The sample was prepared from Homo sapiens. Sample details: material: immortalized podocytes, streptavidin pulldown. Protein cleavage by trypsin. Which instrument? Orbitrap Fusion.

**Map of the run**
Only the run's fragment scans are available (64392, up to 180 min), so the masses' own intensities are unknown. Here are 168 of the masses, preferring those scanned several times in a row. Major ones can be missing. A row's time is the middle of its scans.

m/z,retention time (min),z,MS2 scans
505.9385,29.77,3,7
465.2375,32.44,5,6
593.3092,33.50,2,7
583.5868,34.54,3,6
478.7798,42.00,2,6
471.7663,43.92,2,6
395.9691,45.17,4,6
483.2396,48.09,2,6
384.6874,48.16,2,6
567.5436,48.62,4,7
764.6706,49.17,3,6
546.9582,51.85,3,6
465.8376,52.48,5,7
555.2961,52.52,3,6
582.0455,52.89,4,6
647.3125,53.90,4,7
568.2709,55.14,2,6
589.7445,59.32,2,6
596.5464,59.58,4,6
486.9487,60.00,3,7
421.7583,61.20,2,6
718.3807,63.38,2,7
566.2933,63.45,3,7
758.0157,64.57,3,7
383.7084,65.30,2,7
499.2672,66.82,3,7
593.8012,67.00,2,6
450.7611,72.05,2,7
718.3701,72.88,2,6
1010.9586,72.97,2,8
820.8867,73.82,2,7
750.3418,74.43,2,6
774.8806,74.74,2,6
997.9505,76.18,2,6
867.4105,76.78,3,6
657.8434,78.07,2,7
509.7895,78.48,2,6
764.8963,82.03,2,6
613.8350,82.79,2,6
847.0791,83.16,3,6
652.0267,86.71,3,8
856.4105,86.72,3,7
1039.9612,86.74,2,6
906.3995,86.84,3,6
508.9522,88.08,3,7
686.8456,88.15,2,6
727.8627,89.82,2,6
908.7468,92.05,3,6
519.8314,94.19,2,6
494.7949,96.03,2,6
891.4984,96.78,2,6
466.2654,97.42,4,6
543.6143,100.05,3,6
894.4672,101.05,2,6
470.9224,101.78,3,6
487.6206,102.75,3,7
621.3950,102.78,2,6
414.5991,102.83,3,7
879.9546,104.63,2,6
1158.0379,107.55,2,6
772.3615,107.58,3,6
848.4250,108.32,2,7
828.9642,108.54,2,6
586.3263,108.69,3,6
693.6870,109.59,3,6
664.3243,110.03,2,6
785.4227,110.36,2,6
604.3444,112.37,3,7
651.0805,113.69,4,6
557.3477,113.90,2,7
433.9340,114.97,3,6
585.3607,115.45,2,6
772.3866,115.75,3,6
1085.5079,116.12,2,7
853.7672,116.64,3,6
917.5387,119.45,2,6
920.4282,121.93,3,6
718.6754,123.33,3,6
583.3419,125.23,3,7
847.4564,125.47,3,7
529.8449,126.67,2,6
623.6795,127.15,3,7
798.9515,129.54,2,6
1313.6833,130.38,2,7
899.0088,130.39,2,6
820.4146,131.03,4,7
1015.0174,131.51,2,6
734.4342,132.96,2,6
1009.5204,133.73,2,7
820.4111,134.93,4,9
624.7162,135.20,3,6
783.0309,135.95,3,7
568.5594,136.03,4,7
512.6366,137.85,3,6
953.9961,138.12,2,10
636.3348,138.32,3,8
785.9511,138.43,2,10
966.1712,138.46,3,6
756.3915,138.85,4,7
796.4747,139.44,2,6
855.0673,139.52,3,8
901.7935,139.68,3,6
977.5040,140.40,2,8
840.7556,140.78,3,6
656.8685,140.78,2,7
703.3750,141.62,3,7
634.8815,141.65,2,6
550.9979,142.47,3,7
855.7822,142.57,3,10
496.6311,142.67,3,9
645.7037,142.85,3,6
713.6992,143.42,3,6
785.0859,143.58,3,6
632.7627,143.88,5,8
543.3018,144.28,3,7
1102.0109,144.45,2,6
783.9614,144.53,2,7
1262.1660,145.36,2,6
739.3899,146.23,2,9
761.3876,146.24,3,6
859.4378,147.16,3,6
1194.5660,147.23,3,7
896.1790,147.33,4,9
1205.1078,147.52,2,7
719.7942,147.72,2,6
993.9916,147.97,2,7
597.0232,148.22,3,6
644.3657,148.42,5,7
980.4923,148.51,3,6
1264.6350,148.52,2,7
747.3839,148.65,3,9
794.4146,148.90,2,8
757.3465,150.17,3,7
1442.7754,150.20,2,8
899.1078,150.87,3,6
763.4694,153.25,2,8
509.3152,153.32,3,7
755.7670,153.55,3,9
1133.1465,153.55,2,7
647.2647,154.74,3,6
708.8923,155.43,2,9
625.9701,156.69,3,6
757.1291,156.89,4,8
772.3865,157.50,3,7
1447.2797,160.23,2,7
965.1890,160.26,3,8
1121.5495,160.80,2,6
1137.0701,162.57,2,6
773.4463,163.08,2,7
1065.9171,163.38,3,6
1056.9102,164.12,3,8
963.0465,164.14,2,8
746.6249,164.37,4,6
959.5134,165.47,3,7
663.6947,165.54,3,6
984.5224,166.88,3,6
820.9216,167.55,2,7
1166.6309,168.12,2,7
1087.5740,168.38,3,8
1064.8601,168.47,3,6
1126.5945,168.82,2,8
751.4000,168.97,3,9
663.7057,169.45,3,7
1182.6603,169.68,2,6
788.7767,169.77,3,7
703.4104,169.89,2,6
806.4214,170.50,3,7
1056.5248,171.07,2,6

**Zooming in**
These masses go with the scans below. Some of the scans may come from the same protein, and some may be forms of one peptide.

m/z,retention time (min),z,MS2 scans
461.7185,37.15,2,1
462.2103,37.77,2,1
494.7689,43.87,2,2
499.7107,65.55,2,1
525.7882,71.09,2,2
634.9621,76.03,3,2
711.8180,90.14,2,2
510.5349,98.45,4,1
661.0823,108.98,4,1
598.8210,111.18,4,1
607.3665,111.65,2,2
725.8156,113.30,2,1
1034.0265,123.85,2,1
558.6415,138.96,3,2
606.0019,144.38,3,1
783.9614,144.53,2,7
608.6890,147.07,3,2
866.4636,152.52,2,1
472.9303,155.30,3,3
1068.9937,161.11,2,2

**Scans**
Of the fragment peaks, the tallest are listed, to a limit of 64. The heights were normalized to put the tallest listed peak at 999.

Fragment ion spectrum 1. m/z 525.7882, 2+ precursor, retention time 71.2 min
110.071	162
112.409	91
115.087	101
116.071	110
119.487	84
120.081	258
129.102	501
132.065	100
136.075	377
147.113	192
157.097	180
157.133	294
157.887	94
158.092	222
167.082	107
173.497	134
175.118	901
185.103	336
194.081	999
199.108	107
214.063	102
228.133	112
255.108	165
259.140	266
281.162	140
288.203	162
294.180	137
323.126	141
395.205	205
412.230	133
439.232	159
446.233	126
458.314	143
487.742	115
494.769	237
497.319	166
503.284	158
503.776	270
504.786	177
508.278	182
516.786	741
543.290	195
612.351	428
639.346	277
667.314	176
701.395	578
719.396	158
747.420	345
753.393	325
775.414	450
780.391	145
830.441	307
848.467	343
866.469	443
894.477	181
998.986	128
Explained peaks: 175.118 = y1 +R; 439.232 = y3 +YT; 639.346 = y5 +IS; 753.393 = y6 +N; 866.469 = y7 +L; 185.103 = b1 +[+27.9949]-R; 412.230 = b3 +LN; 612.351 = b5 +IS; 775.414 = b6 +Y; 158.092 = y1-NH3; 259.140 = y2-NH3; 848.467 = y7-H2O; 281.162 = b2-NH3; 395.205 = b3-NH3; 508.278 = b4-NH3; 516.786 = p-H2O++; 228.133 = int LN; 136.075 = immonium Y
Likeliest peptide: [+27.9949]-RLNISYTR
Confidence: probable
Alternatives: none
From: Methylcrotonoyl-CoA carboxylase subunit alpha, mitochondrial (MCCC1, Q96RQ3)

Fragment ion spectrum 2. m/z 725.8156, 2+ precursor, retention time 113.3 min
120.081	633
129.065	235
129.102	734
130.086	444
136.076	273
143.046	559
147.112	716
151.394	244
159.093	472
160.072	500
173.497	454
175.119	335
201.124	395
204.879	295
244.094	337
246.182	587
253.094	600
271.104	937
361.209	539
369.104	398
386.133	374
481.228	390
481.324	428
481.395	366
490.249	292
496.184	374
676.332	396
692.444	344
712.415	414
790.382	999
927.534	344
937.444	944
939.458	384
Explained peaks: 147.112 = y1 +K; 246.182 = y2 +V; 361.209 = y3 +D; 490.249 = y4 +E; 676.332 = y5 +W; 790.382 = y6 +N; 937.444 = y7 +F; 143.046 = b2 +[+27.9949]-GG; 271.104 = b3 +Q; 386.133 = b4 +D; 129.102 = y1-H2O; 130.086 = y1-NH3; 253.094 = b3-H2O; 369.104 = b4-NH3; 496.184 = b5-H2O; 244.094 = int QD; 120.081 = immonium F; 159.093 = immonium W
Likeliest peptide: [+27.9949]-GGQDQFNWEDVK
Confidence: probable
Alternatives: none
From: Multiple myeloma tumor-associated protein 2 (MMTAG2, Q9BU76)

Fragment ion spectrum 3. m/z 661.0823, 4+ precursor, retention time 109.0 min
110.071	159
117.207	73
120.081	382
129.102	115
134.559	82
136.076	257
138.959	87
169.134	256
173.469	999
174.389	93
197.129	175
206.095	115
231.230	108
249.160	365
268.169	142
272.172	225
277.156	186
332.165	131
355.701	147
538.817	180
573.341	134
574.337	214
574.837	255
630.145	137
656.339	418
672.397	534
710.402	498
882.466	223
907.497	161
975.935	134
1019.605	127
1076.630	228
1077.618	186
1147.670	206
Explained peaks: 272.172 = y2 +PR; 573.341 = y5 +LST; 710.402 = y6 +H; 355.701 = y6++; 1019.605 = y9 +PLV; 1076.630 = y10 +G; 538.817 = y10++; 1147.670 = y11 +A; 574.337 = y11++; 672.397 = y13++ +PV; 277.156 = b2 +IY; 249.160 = a2; 169.134 = int PV-CO; 197.129 = int PV; 268.169 = int PVA; 110.071 = immonium H; 120.081 = immonium F; 136.076 = immonium Y; 574.837 = y11++ isotope
Likeliest peptide: IYAEDPSNNFM[+15.9949]PVAGPLVHLSTPR
Confidence: probable
Alternatives: none
From: Methylcrotonoyl-CoA carboxylase subunit alpha, mitochondrial (MCCC1, Q96RQ3)

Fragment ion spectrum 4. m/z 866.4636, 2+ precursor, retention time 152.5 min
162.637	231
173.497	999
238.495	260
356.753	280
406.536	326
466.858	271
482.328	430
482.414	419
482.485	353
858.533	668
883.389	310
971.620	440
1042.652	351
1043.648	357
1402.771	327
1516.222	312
Explained peaks: 858.533 = y7; 971.620 = y8 +L; 1042.652 = y9 +A; 1402.771 = y12 +C[+58.0055]QA; 1043.648 = y9 isotope
Likeliest peptide: ESLC[+58.0055]QAALGLILK[+58.0055]EK
Confidence: unlikely
Alternatives: none
From: Methylcrotonoyl-CoA carboxylase subunit alpha, mitochondrial (MCCC1, Q96RQ3), if the peptide is right

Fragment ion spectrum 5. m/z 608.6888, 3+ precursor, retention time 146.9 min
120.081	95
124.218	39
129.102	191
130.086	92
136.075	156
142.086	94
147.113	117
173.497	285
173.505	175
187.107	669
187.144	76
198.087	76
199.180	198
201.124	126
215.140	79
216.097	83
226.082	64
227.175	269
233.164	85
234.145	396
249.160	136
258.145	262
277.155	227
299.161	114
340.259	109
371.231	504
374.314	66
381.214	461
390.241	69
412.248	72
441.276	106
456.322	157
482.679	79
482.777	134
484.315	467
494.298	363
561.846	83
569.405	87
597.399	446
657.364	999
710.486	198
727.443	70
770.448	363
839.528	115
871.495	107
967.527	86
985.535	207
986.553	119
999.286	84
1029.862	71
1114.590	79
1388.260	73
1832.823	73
Explained peaks: 147.113 = y1 +K; 234.145 = y2 +S; 381.214 = y3 +F; 494.298 = y4 +L; 657.364 = y5 +Y; 770.448 = y6 +I; 871.495 = y7 +T; 985.535 = y8 +N; 1114.590 = y9 +E; 258.145 = b2 +AK[+58.0055]; 371.231 = b3 +L; 484.315 = b4 +I; 597.399 = b5 +I; 710.486 = b6 +L; 839.528 = b7 +E; 129.102 = y1-H2O; 130.086 = y1-NH3; 967.527 = y8-H2O; 456.322 = a4; 569.405 = a5; 187.144 = int TI-CO; 198.087 = int NT-H2O; 199.180 = int LI-CO; 215.140 = int TI; 216.097 = int NT; 227.175 = int LI; 249.160 = int IY-CO; 277.155 = int IY; 340.259 = int LII; 390.241 = int IYL; 120.081 = immonium F; 136.075 = immonium Y
Likeliest peptide: AK[+58.0055]LIILENTIYLFSK
Confidence: likely
Alternatives: none
From: Methylcrotonoyl-CoA carboxylase subunit alpha, mitochondrial (MCCC1, Q96RQ3), if the peptide is right

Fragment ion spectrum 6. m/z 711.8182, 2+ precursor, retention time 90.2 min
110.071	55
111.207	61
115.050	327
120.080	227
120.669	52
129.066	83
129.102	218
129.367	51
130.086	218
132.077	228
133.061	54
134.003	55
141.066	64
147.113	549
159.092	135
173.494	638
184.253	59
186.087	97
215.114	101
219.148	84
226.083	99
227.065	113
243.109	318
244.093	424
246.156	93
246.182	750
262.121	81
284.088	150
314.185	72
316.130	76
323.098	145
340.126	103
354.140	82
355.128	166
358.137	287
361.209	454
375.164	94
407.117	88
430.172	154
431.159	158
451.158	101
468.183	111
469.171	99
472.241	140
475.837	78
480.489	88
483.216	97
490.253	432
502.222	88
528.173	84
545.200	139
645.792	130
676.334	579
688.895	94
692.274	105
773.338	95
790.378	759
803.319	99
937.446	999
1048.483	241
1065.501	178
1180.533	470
Relative to scan 2, this peptide measures about 27.99 Da lighter. Shared peaks include scan 2's y1, y2, y3, y4, y5, y6 and y7. Shifted by that mass: scan 2's b2 to 115.050, b3 to 243.109, b4 to 358.137.
Explained peaks: 147.113 = y1 +K; 246.182 = y2 +V; 361.209 = y3 +D; 490.253 = y4 +E; 676.334 = y5 +W; 790.378 = y6 +N; 937.446 = y7 +F; 1065.501 = y8 +Q; 1180.533 = y9 +D; 115.050 = b2 +GG; 243.109 = b3 +Q; 358.137 = b4 +D; 129.102 = y1-H2O; 130.086 = y1-NH3; 472.241 = y4-H2O; 1048.483 = y8-NH3; 645.792 = y10-H2O++; 226.083 = b3-NH3; 340.126 = b4-H2O; 468.183 = b5-H2O; 469.171 = b5-NH3; 215.114 = a3; 186.087 = int GQ; 244.093 = int QD; 262.121 = int FN; 316.130 = int WE; 430.172 = int NWE; 431.159 = int WED; 545.200 = int NWED; 120.080 = immonium F; 159.092 = immonium W
Likeliest peptide: GGQDQFNWEDVK
Confidence: confident
Alternatives: none
From: Multiple myeloma tumor-associated protein 2 (MMTAG2, Q9BU76)

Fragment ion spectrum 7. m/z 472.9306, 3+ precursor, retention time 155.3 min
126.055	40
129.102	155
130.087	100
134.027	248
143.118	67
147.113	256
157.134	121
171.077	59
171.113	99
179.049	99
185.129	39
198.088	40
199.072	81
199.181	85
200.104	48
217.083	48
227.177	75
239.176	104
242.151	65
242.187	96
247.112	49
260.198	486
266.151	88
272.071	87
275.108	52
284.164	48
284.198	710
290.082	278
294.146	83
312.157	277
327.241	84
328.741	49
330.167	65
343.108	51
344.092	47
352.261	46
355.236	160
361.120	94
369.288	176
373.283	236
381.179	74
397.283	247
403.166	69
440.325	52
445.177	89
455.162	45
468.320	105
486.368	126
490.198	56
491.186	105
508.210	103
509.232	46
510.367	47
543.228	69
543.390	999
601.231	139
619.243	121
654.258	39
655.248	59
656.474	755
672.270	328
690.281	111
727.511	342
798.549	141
Explained peaks: 147.113 = y1 +K; 260.198 = y2 +L; 373.283 = y3 +I; 486.368 = y4 +L; 543.390 = y5 +G; 656.474 = y6 +L; 328.741 = y6++; 727.511 = y7 +A; 798.549 = y8 +A; 217.083 = b2 +ES; 330.167 = b3 +L; 491.186 = b4 +C[+58.0055]; 619.243 = b5 +Q; 690.281 = b6 +A; 129.102 = y1-H2O; 130.087 = y1-NH3; 242.187 = y2-H2O; 199.072 = b2-H2O; 312.157 = b3-H2O; 601.231 = b5-H2O; 672.270 = b6-H2O; 143.118 = int LG-CO; 157.134 = int AL-CO; 171.113 = int LG; 185.129 = int AL; 199.181 = int LI-CO; 200.104 = int QA; 227.177 = int LI; 242.151 = int ALG; 247.112 = int LC[+58.0055]-CO; 275.108 = int LC[+58.0055]; 284.198 = int LGL; 290.082 = int C[+58.0055]Q; 355.236 = int ALGL; 361.120 = int C[+58.0055]QA; 397.283 = int LGLI; 403.166 = int LC[+58.0055]Q; 490.198 = int SLC[+58.0055]Q
Likeliest peptide: ESLC[+58.0055]QAALGLILK
Confidence: confident
Alternatives: none
From: Methylcrotonoyl-CoA carboxylase subunit alpha, mitochondrial (MCCC1, Q96RQ3)

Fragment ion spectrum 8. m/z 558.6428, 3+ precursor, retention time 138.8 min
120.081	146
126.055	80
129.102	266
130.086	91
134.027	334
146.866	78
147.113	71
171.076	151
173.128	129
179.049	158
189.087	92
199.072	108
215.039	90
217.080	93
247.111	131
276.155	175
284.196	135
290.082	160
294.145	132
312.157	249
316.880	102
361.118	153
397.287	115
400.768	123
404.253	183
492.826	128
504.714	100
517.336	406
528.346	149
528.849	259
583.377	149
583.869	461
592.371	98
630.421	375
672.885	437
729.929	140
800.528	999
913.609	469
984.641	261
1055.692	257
Relative to scan 7, the neutral mass is about 257.14 Da heavier. The peaks in common include scan 7's b2 and y1. Shifted by that mass: that scan's y2 to 517.336 (y4 here), y3 to 630.421 (y5 here), y5 to 800.528 (y7 here), y6 to 913.609 (y8 here), y7 to 984.641 (y9 here).
Explained peaks: 147.113 = y1 +K; 276.155 = y2 +E; 404.253 = y3 +K; 517.336 = y4 +L; 630.421 = y5 +I; 800.528 = y7 +GL; 400.768 = y7++; 913.609 = y8 +L; 984.641 = y9 +A; 492.826 = y9++; 1055.692 = y10 +A; 528.346 = y10++; 592.371 = y11++ +Q; 672.885 = y12++ +C[+58.0055]; 217.080 = b2 +ES; 129.102 = y1-H2O; 130.086 = y1-NH3; 583.377 = y11-H2O++; 583.869 = y11-NH3++; 199.072 = b2-H2O; 312.157 = b3-H2O; 189.087 = a2; 284.196 = int LGL; 290.082 = int C[+58.0055]Q; 361.118 = int C[+58.0055]QA
Likeliest peptide: ESLC[+58.0055]QAALGLILKEK
Confidence: confident
Alternatives: none
From: Methylcrotonoyl-CoA carboxylase subunit alpha, mitochondrial (MCCC1, Q96RQ3)

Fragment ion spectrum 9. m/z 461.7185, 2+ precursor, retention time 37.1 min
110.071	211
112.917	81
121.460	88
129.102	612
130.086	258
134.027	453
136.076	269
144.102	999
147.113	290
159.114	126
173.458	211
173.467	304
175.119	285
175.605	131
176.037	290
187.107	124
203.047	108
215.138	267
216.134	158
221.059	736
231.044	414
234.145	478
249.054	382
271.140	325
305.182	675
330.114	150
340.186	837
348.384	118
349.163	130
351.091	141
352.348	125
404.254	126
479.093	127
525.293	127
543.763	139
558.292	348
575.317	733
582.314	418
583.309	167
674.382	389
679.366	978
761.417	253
Explained peaks: 147.113 = y1 +K; 234.145 = y2 +S; 305.182 = y3 +A; 404.254 = y4 +V; 575.317 = y6 +NG; 674.382 = y7 +V; 761.417 = y8 +S; 249.054 = b2 +C[+58.0055]S; 129.102 = y1-H2O; 130.086 = y1-NH3; 216.134 = y2-H2O; 558.292 = y6-NH3; 231.044 = b2-H2O; 330.114 = b3-H2O; 134.027 = a1; 221.059 = a2; 159.114 = int SV-CO; 187.107 = int SV; 271.140 = int VNG
Likeliest peptide: C[+58.0055]SVNGVASK
Confidence: confident
Alternatives: none
From: Methylcrotonoyl-CoA carboxylase subunit alpha, mitochondrial (MCCC1, Q96RQ3)

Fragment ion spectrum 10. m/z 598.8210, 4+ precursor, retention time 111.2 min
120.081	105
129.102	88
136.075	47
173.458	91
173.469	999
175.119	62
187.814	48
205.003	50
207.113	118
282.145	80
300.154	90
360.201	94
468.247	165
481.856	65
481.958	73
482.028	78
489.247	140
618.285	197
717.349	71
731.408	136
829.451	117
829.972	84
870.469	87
Explained peaks: 175.119 = y1 +R; 360.201 = y3 +GQ; 489.247 = y4 +E; 618.285 = y5 +E; 717.349 = y6 +V; 731.408 = b13++; 829.451 = b15-H2O++; 207.113 = a2; 300.154 = int ADL; 120.081 = immonium F
Likeliest peptide: SFADLPHRPLLVDLTVEEGQR
Confidence: probable
Alternatives: none
From: Misshapen-like kinase 1 (MINK1, Q8N4C8)

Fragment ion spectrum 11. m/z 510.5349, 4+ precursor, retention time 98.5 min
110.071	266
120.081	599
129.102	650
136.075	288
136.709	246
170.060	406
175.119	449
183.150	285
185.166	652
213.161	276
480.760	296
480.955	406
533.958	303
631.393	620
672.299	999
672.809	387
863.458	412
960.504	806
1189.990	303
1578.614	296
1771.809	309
Explained peaks: 175.119 = y1 +R; 631.393 = y5; 863.458 = y7 +AC[+58.0055]; 960.504 = y8 +P; 480.760 = y8++; 213.161 = b2 +IV; 185.166 = a2; 110.071 = immonium H; 120.081 = immonium F
Likeliest peptide: IVVEHIIM[+15.9949]KPAC[+58.0055]PLFVR
Confidence: probable
Alternatives: none
From: Transmembrane protein 33 (TMEM33, P57088)

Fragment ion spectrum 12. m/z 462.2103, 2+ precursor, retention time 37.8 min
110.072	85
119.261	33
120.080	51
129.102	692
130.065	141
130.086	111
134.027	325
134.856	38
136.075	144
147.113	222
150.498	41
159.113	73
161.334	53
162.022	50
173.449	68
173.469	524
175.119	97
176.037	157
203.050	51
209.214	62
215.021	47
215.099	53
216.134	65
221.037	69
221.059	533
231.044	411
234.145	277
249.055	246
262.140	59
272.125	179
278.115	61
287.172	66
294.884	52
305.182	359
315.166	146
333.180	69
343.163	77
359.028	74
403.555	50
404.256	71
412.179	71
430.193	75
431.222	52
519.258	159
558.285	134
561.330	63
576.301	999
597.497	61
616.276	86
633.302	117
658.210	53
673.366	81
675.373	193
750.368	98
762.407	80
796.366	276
Relative to scan 9, the neutral mass is about 0.98 Da heavier. Recurring here: scan 9's b2, y1, y2, y3 and y4. Shifted by that mass: that scan's y6 to 576.301, y7 to 675.373, y8 to 762.407.
Explained peaks: 147.113 = y1 +K; 234.145 = y2 +S; 305.182 = y3 +A; 404.256 = y4 +V; 576.301 = y6 +N[+0.9840]G; 675.373 = y7 +V; 762.407 = y8 +S; 249.055 = b2 +C[+58.0055]S; 129.102 = y1-H2O; 130.086 = y1-NH3; 216.134 = y2-H2O; 287.172 = y3-H2O; 558.285 = y6-H2O; 231.044 = b2-H2O; 134.027 = a1; 221.059 = a2; 272.125 = int VN[+0.9840]G; 315.166 = int GVAS; 343.163 = int N[+0.9840]GVA
Likeliest peptide: C[+58.0055]SVN[+0.9840]GVASK
Confidence: probable
Alternatives: none
From: Methylcrotonoyl-CoA carboxylase subunit alpha, mitochondrial (MCCC1, Q96RQ3)

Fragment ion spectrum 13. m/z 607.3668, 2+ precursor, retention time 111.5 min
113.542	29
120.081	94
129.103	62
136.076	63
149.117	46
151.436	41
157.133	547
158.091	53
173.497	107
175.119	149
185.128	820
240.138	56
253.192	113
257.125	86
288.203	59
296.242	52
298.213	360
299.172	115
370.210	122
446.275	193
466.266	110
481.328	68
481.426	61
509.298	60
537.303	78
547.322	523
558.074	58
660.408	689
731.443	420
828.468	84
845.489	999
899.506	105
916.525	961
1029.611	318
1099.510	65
Explained peaks: 175.119 = y1 +R; 288.203 = y2 +L; 446.275 = y4 +SA; 547.322 = y5 +T; 660.408 = y6 +L; 731.443 = y7 +A; 845.489 = y8 +N; 916.525 = y9 +A; 1029.611 = y10 +L; 185.128 = b2 +AL; 298.213 = b3 +L; 158.091 = y1-NH3; 828.468 = y8-NH3; 899.506 = y9-NH3; 466.266 = b5-NH3; 537.303 = b6-NH3; 157.133 = a2; 257.125 = int ANA; 299.172 = int LAN; 370.210 = int LANA
Likeliest peptide: ALLANALTSALR
Confidence: confident
Alternatives: none
From: Transmembrane protein 33 (TMEM33, P57088)

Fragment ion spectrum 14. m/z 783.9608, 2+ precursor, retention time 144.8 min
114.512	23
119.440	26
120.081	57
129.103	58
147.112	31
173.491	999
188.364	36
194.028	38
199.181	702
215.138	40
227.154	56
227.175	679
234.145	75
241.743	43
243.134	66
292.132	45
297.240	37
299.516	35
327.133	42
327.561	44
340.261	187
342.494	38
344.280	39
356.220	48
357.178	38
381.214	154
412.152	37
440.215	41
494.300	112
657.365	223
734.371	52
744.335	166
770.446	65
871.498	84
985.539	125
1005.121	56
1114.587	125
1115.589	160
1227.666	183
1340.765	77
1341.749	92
Explained peaks: 147.112 = y1 +K; 234.145 = y2 +S; 381.214 = y3 +F; 494.300 = y4 +L; 657.365 = y5 +Y; 770.446 = y6 +I; 871.498 = y7 +T; 985.539 = y8 +N; 1114.587 = y9 +E; 1227.666 = y10 +L; 1340.765 = y11 +I; 227.175 = b2 +LI; 340.261 = b3 +I; 129.103 = y1-H2O; 199.181 = a2; 215.138 = int TI; 243.134 = int LE; 356.220 = int ILE; 357.178 = int LEN; 120.081 = immonium F; 1115.589 = y9 isotope
Likeliest peptide: LIILENTIYLFSK
Confidence: confident
Alternatives: none
From: Methylcrotonoyl-CoA carboxylase subunit alpha, mitochondrial (MCCC1, Q96RQ3)

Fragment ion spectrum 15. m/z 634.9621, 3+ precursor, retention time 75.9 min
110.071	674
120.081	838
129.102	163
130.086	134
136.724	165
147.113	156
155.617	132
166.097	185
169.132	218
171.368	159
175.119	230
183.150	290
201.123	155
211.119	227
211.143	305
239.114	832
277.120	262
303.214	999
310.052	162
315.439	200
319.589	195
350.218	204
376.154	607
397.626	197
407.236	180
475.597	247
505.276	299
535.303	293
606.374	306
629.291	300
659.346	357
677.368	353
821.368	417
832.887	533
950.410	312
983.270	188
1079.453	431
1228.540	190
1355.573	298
Explained peaks: no ion series assigned
Likeliest peptide: no peptide assigned

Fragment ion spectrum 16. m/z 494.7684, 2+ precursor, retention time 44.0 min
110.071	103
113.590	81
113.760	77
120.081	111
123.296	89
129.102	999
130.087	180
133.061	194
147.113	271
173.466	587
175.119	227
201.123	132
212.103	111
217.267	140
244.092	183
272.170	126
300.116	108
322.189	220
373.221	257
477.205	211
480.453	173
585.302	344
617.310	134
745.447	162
Explained peaks: no ion series assigned
Likeliest peptide: no peptide assigned

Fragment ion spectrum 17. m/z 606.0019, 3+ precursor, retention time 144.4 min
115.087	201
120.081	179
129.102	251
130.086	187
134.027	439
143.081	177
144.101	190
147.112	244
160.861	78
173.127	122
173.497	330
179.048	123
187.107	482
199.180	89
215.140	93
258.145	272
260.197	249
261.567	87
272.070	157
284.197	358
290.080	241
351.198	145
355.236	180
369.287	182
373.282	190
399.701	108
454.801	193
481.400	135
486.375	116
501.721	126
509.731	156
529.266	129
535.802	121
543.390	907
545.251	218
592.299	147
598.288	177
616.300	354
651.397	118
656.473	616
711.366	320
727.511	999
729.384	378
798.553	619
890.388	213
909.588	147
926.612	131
Compared with scan 7, the neutral mass is about 399.21 Da heavier. Shared peaks include that scan's y1, y2, y3, y5, y6, y7 and y8. Shifted by that mass: that scan's b2 to 616.300 (b6 here), b3 to 729.384 (b7 here), b4 to 890.388 (b8 here).
Explained peaks: 147.112 = y1 +K; 260.197 = y2 +L; 373.282 = y3 +I; 543.390 = y5 +GL; 656.473 = y6 +L; 727.511 = y7 +A; 798.553 = y8 +A; 926.612 = y9 +Q; 143.081 = b2 +AA; 529.266 = b5 +AK[+58.0055]E; 616.300 = b6 +S; 729.384 = b7 +L; 890.388 = b8 +C[+58.0055]; 509.731 = b9++ +Q; 545.251 = b10++ +A; 129.102 = y1-H2O; 130.086 = y1-NH3; 909.588 = y9-NH3; 535.802 = y10-NH3++; 598.288 = b6-H2O; 711.366 = b7-H2O; 115.087 = a2; 258.145 = int AK[+58.0055]; 284.197 = int LGL; 290.080 = int C[+58.0055]Q; 355.236 = int ALGL
Likeliest peptide: AAAK[+58.0055]ESLC[+58.0055]QAALGLILK
Confidence: likely
Alternatives: none
From: Methylcrotonoyl-CoA carboxylase subunit alpha, mitochondrial (MCCC1, Q96RQ3), if the peptide is right

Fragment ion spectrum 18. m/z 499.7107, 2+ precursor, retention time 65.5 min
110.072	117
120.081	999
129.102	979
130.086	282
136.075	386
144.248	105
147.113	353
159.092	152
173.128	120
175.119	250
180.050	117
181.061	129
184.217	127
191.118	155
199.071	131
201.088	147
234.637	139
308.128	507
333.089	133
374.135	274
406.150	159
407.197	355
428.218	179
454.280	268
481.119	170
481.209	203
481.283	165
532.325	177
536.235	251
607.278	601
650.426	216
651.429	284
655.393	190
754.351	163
Explained peaks: 147.113 = y1 +K; 308.128 = y2 +C[+58.0055]; 407.197 = y3 +V; 536.235 = y4 +E; 607.278 = y5 +A; 754.351 = y6 +F; 129.102 = y1-H2O; 130.086 = y1-NH3; 374.135 = b3-H2O; 201.088 = int AE; 120.081 = immonium F
Likeliest peptide: EDFAEVC[+58.0055]K
Confidence: confident
Alternatives: none
From: Multiple myeloma tumor-associated protein 2 (MMTAG2, Q9BU76)

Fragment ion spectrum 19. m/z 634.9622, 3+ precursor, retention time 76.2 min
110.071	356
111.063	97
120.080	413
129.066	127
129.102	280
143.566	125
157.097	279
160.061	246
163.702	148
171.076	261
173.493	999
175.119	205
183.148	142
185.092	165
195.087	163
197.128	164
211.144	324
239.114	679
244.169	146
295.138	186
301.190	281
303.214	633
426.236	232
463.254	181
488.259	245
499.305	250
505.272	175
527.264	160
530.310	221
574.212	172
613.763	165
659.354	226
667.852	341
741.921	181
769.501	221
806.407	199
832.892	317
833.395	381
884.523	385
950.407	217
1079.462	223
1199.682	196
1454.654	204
Explained peaks: no ion series assigned
Likeliest peptide: unknown

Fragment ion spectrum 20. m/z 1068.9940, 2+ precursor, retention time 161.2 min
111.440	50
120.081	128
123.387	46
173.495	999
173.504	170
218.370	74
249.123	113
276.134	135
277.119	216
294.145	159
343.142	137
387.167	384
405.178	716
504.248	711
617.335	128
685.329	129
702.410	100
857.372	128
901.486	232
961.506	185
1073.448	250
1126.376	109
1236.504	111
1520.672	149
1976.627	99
Explained peaks: 685.329 = y5; 857.372 = y7 +GD; 1073.448 = y9 +SE; 1236.504 = y10 +Y; 1520.672 = y13 +GNL; 277.119 = b2 +[+27.9949]-TF; 405.178 = b3 +Q; 504.248 = b4 +V; 617.335 = b5 +L; 901.486 = b8 +GNL; 387.167 = b3-H2O; 249.123 = a2; 276.134 = int FQ; 120.081 = immonium F
Likeliest peptide: [+27.9949]-TFQVLGNLYSEGDC[+58.0055]TYLK
Confidence: unlikely
Alternatives: none
From: Methylcrotonoyl-CoA carboxylase subunit alpha, mitochondrial (MCCC1, Q96RQ3), if the peptide is right

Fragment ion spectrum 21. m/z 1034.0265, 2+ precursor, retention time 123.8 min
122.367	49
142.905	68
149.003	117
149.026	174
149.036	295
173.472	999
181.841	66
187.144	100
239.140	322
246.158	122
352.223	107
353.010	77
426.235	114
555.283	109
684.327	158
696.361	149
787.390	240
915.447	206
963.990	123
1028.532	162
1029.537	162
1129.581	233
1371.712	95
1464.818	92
Explained peaks: 246.158 = y2 +AR; 787.390 = y7; 915.447 = y8 +Q; 1028.532 = y9 +L; 1129.581 = y10 +T; 1371.712 = y12 +EI; 239.140 = b2 +[+27.9949]-IP; 352.223 = b3 +L; 696.361 = b6 +SQE; 426.235 = int PLSQ; 555.283 = int PLSQE; 684.327 = int PLSQEE; 1029.537 = y9 isotope
Likeliest peptide: [+27.9949]-IPLSQEEITLQGHAFEAR
Confidence: unlikely
Alternatives: none
From: Methylcrotonoyl-CoA carboxylase subunit alpha, mitochondrial (MCCC1, Q96RQ3), if the peptide is right

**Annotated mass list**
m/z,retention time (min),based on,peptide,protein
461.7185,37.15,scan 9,C[+58.0055]SVNGVASK,MCCC1
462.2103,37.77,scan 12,C[+58.0055]SVN[+0.9840]GVASK,MCCC1
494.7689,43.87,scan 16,unlabelled,-
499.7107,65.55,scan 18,EDFAEVC[+58.0055]K,MMTAG2
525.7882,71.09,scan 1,[+27.9949]-RLNISYTR,MCCC1
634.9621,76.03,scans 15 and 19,unlabelled,-
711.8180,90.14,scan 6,GGQDQFNWEDVK,MMTAG2
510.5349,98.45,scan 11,IVVEHIIM[+15.9949]KPAC[+58.0055]PLFVR,TMEM33
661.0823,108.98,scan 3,IYAEDPSNNFM[+15.9949]PVAGPLVHLSTPR,MCCC1
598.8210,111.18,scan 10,SFADLPHRPLLVDLTVEEGQR,MINK1
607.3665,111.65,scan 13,ALLANALTSALR,TMEM33
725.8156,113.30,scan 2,[+27.9949]-GGQDQFNWEDVK,MMTAG2
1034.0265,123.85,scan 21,[+27.9949]-IPLSQEEITLQGHAFEAR (only a guess),"MCCC1, if the peptide is right"
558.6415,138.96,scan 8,ESLC[+58.0055]QAALGLILKEK,MCCC1
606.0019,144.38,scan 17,AAAK[+58.0055]ESLC[+58.0055]QAALGLILK (uncertain),"MCCC1, if the peptide is right"
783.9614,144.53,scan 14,LIILENTIYLFSK,MCCC1
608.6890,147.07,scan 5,AK[+58.0055]LIILENTIYLFSK (uncertain),"MCCC1, if the peptide is right"
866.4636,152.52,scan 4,ESLC[+58.0055]QAALGLILK[+58.0055]EK (only a guess),"MCCC1, if the peptide is right"
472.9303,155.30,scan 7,ESLC[+58.0055]QAALGLILK,MCCC1
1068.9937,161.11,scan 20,[+27.9949]-TFQVLGNLYSEGDC[+58.0055]TYLK (only a guess),"MCCC1, if the peptide is right"

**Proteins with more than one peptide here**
- Scans 1, 3, 7, 8, 9, 12 and 14: 6 peptides of Methylcrotonoyl-CoA carboxylase subunit alpha, mitochondrial (MCCC1, Q96RQ3). These scans cover residues 386-409, 506-520, 544-551, 600-608 and 611-623 of its 725 residues. Scans 4, 5, 17, 20 and 21 may belong here too.
- Scans 2, 6 and 18: 2 peptides of Multiple myeloma tumor-associated protein 2 (MMTAG2, Q9BU76). These scans cover residues 11-22 and 97-104 of its 263 residues.
- Scans 11 and 13: 2 peptides of Transmembrane protein 33 (TMEM33, P57088). These scans cover residues 58-69 and 213-229 of its 247 residues.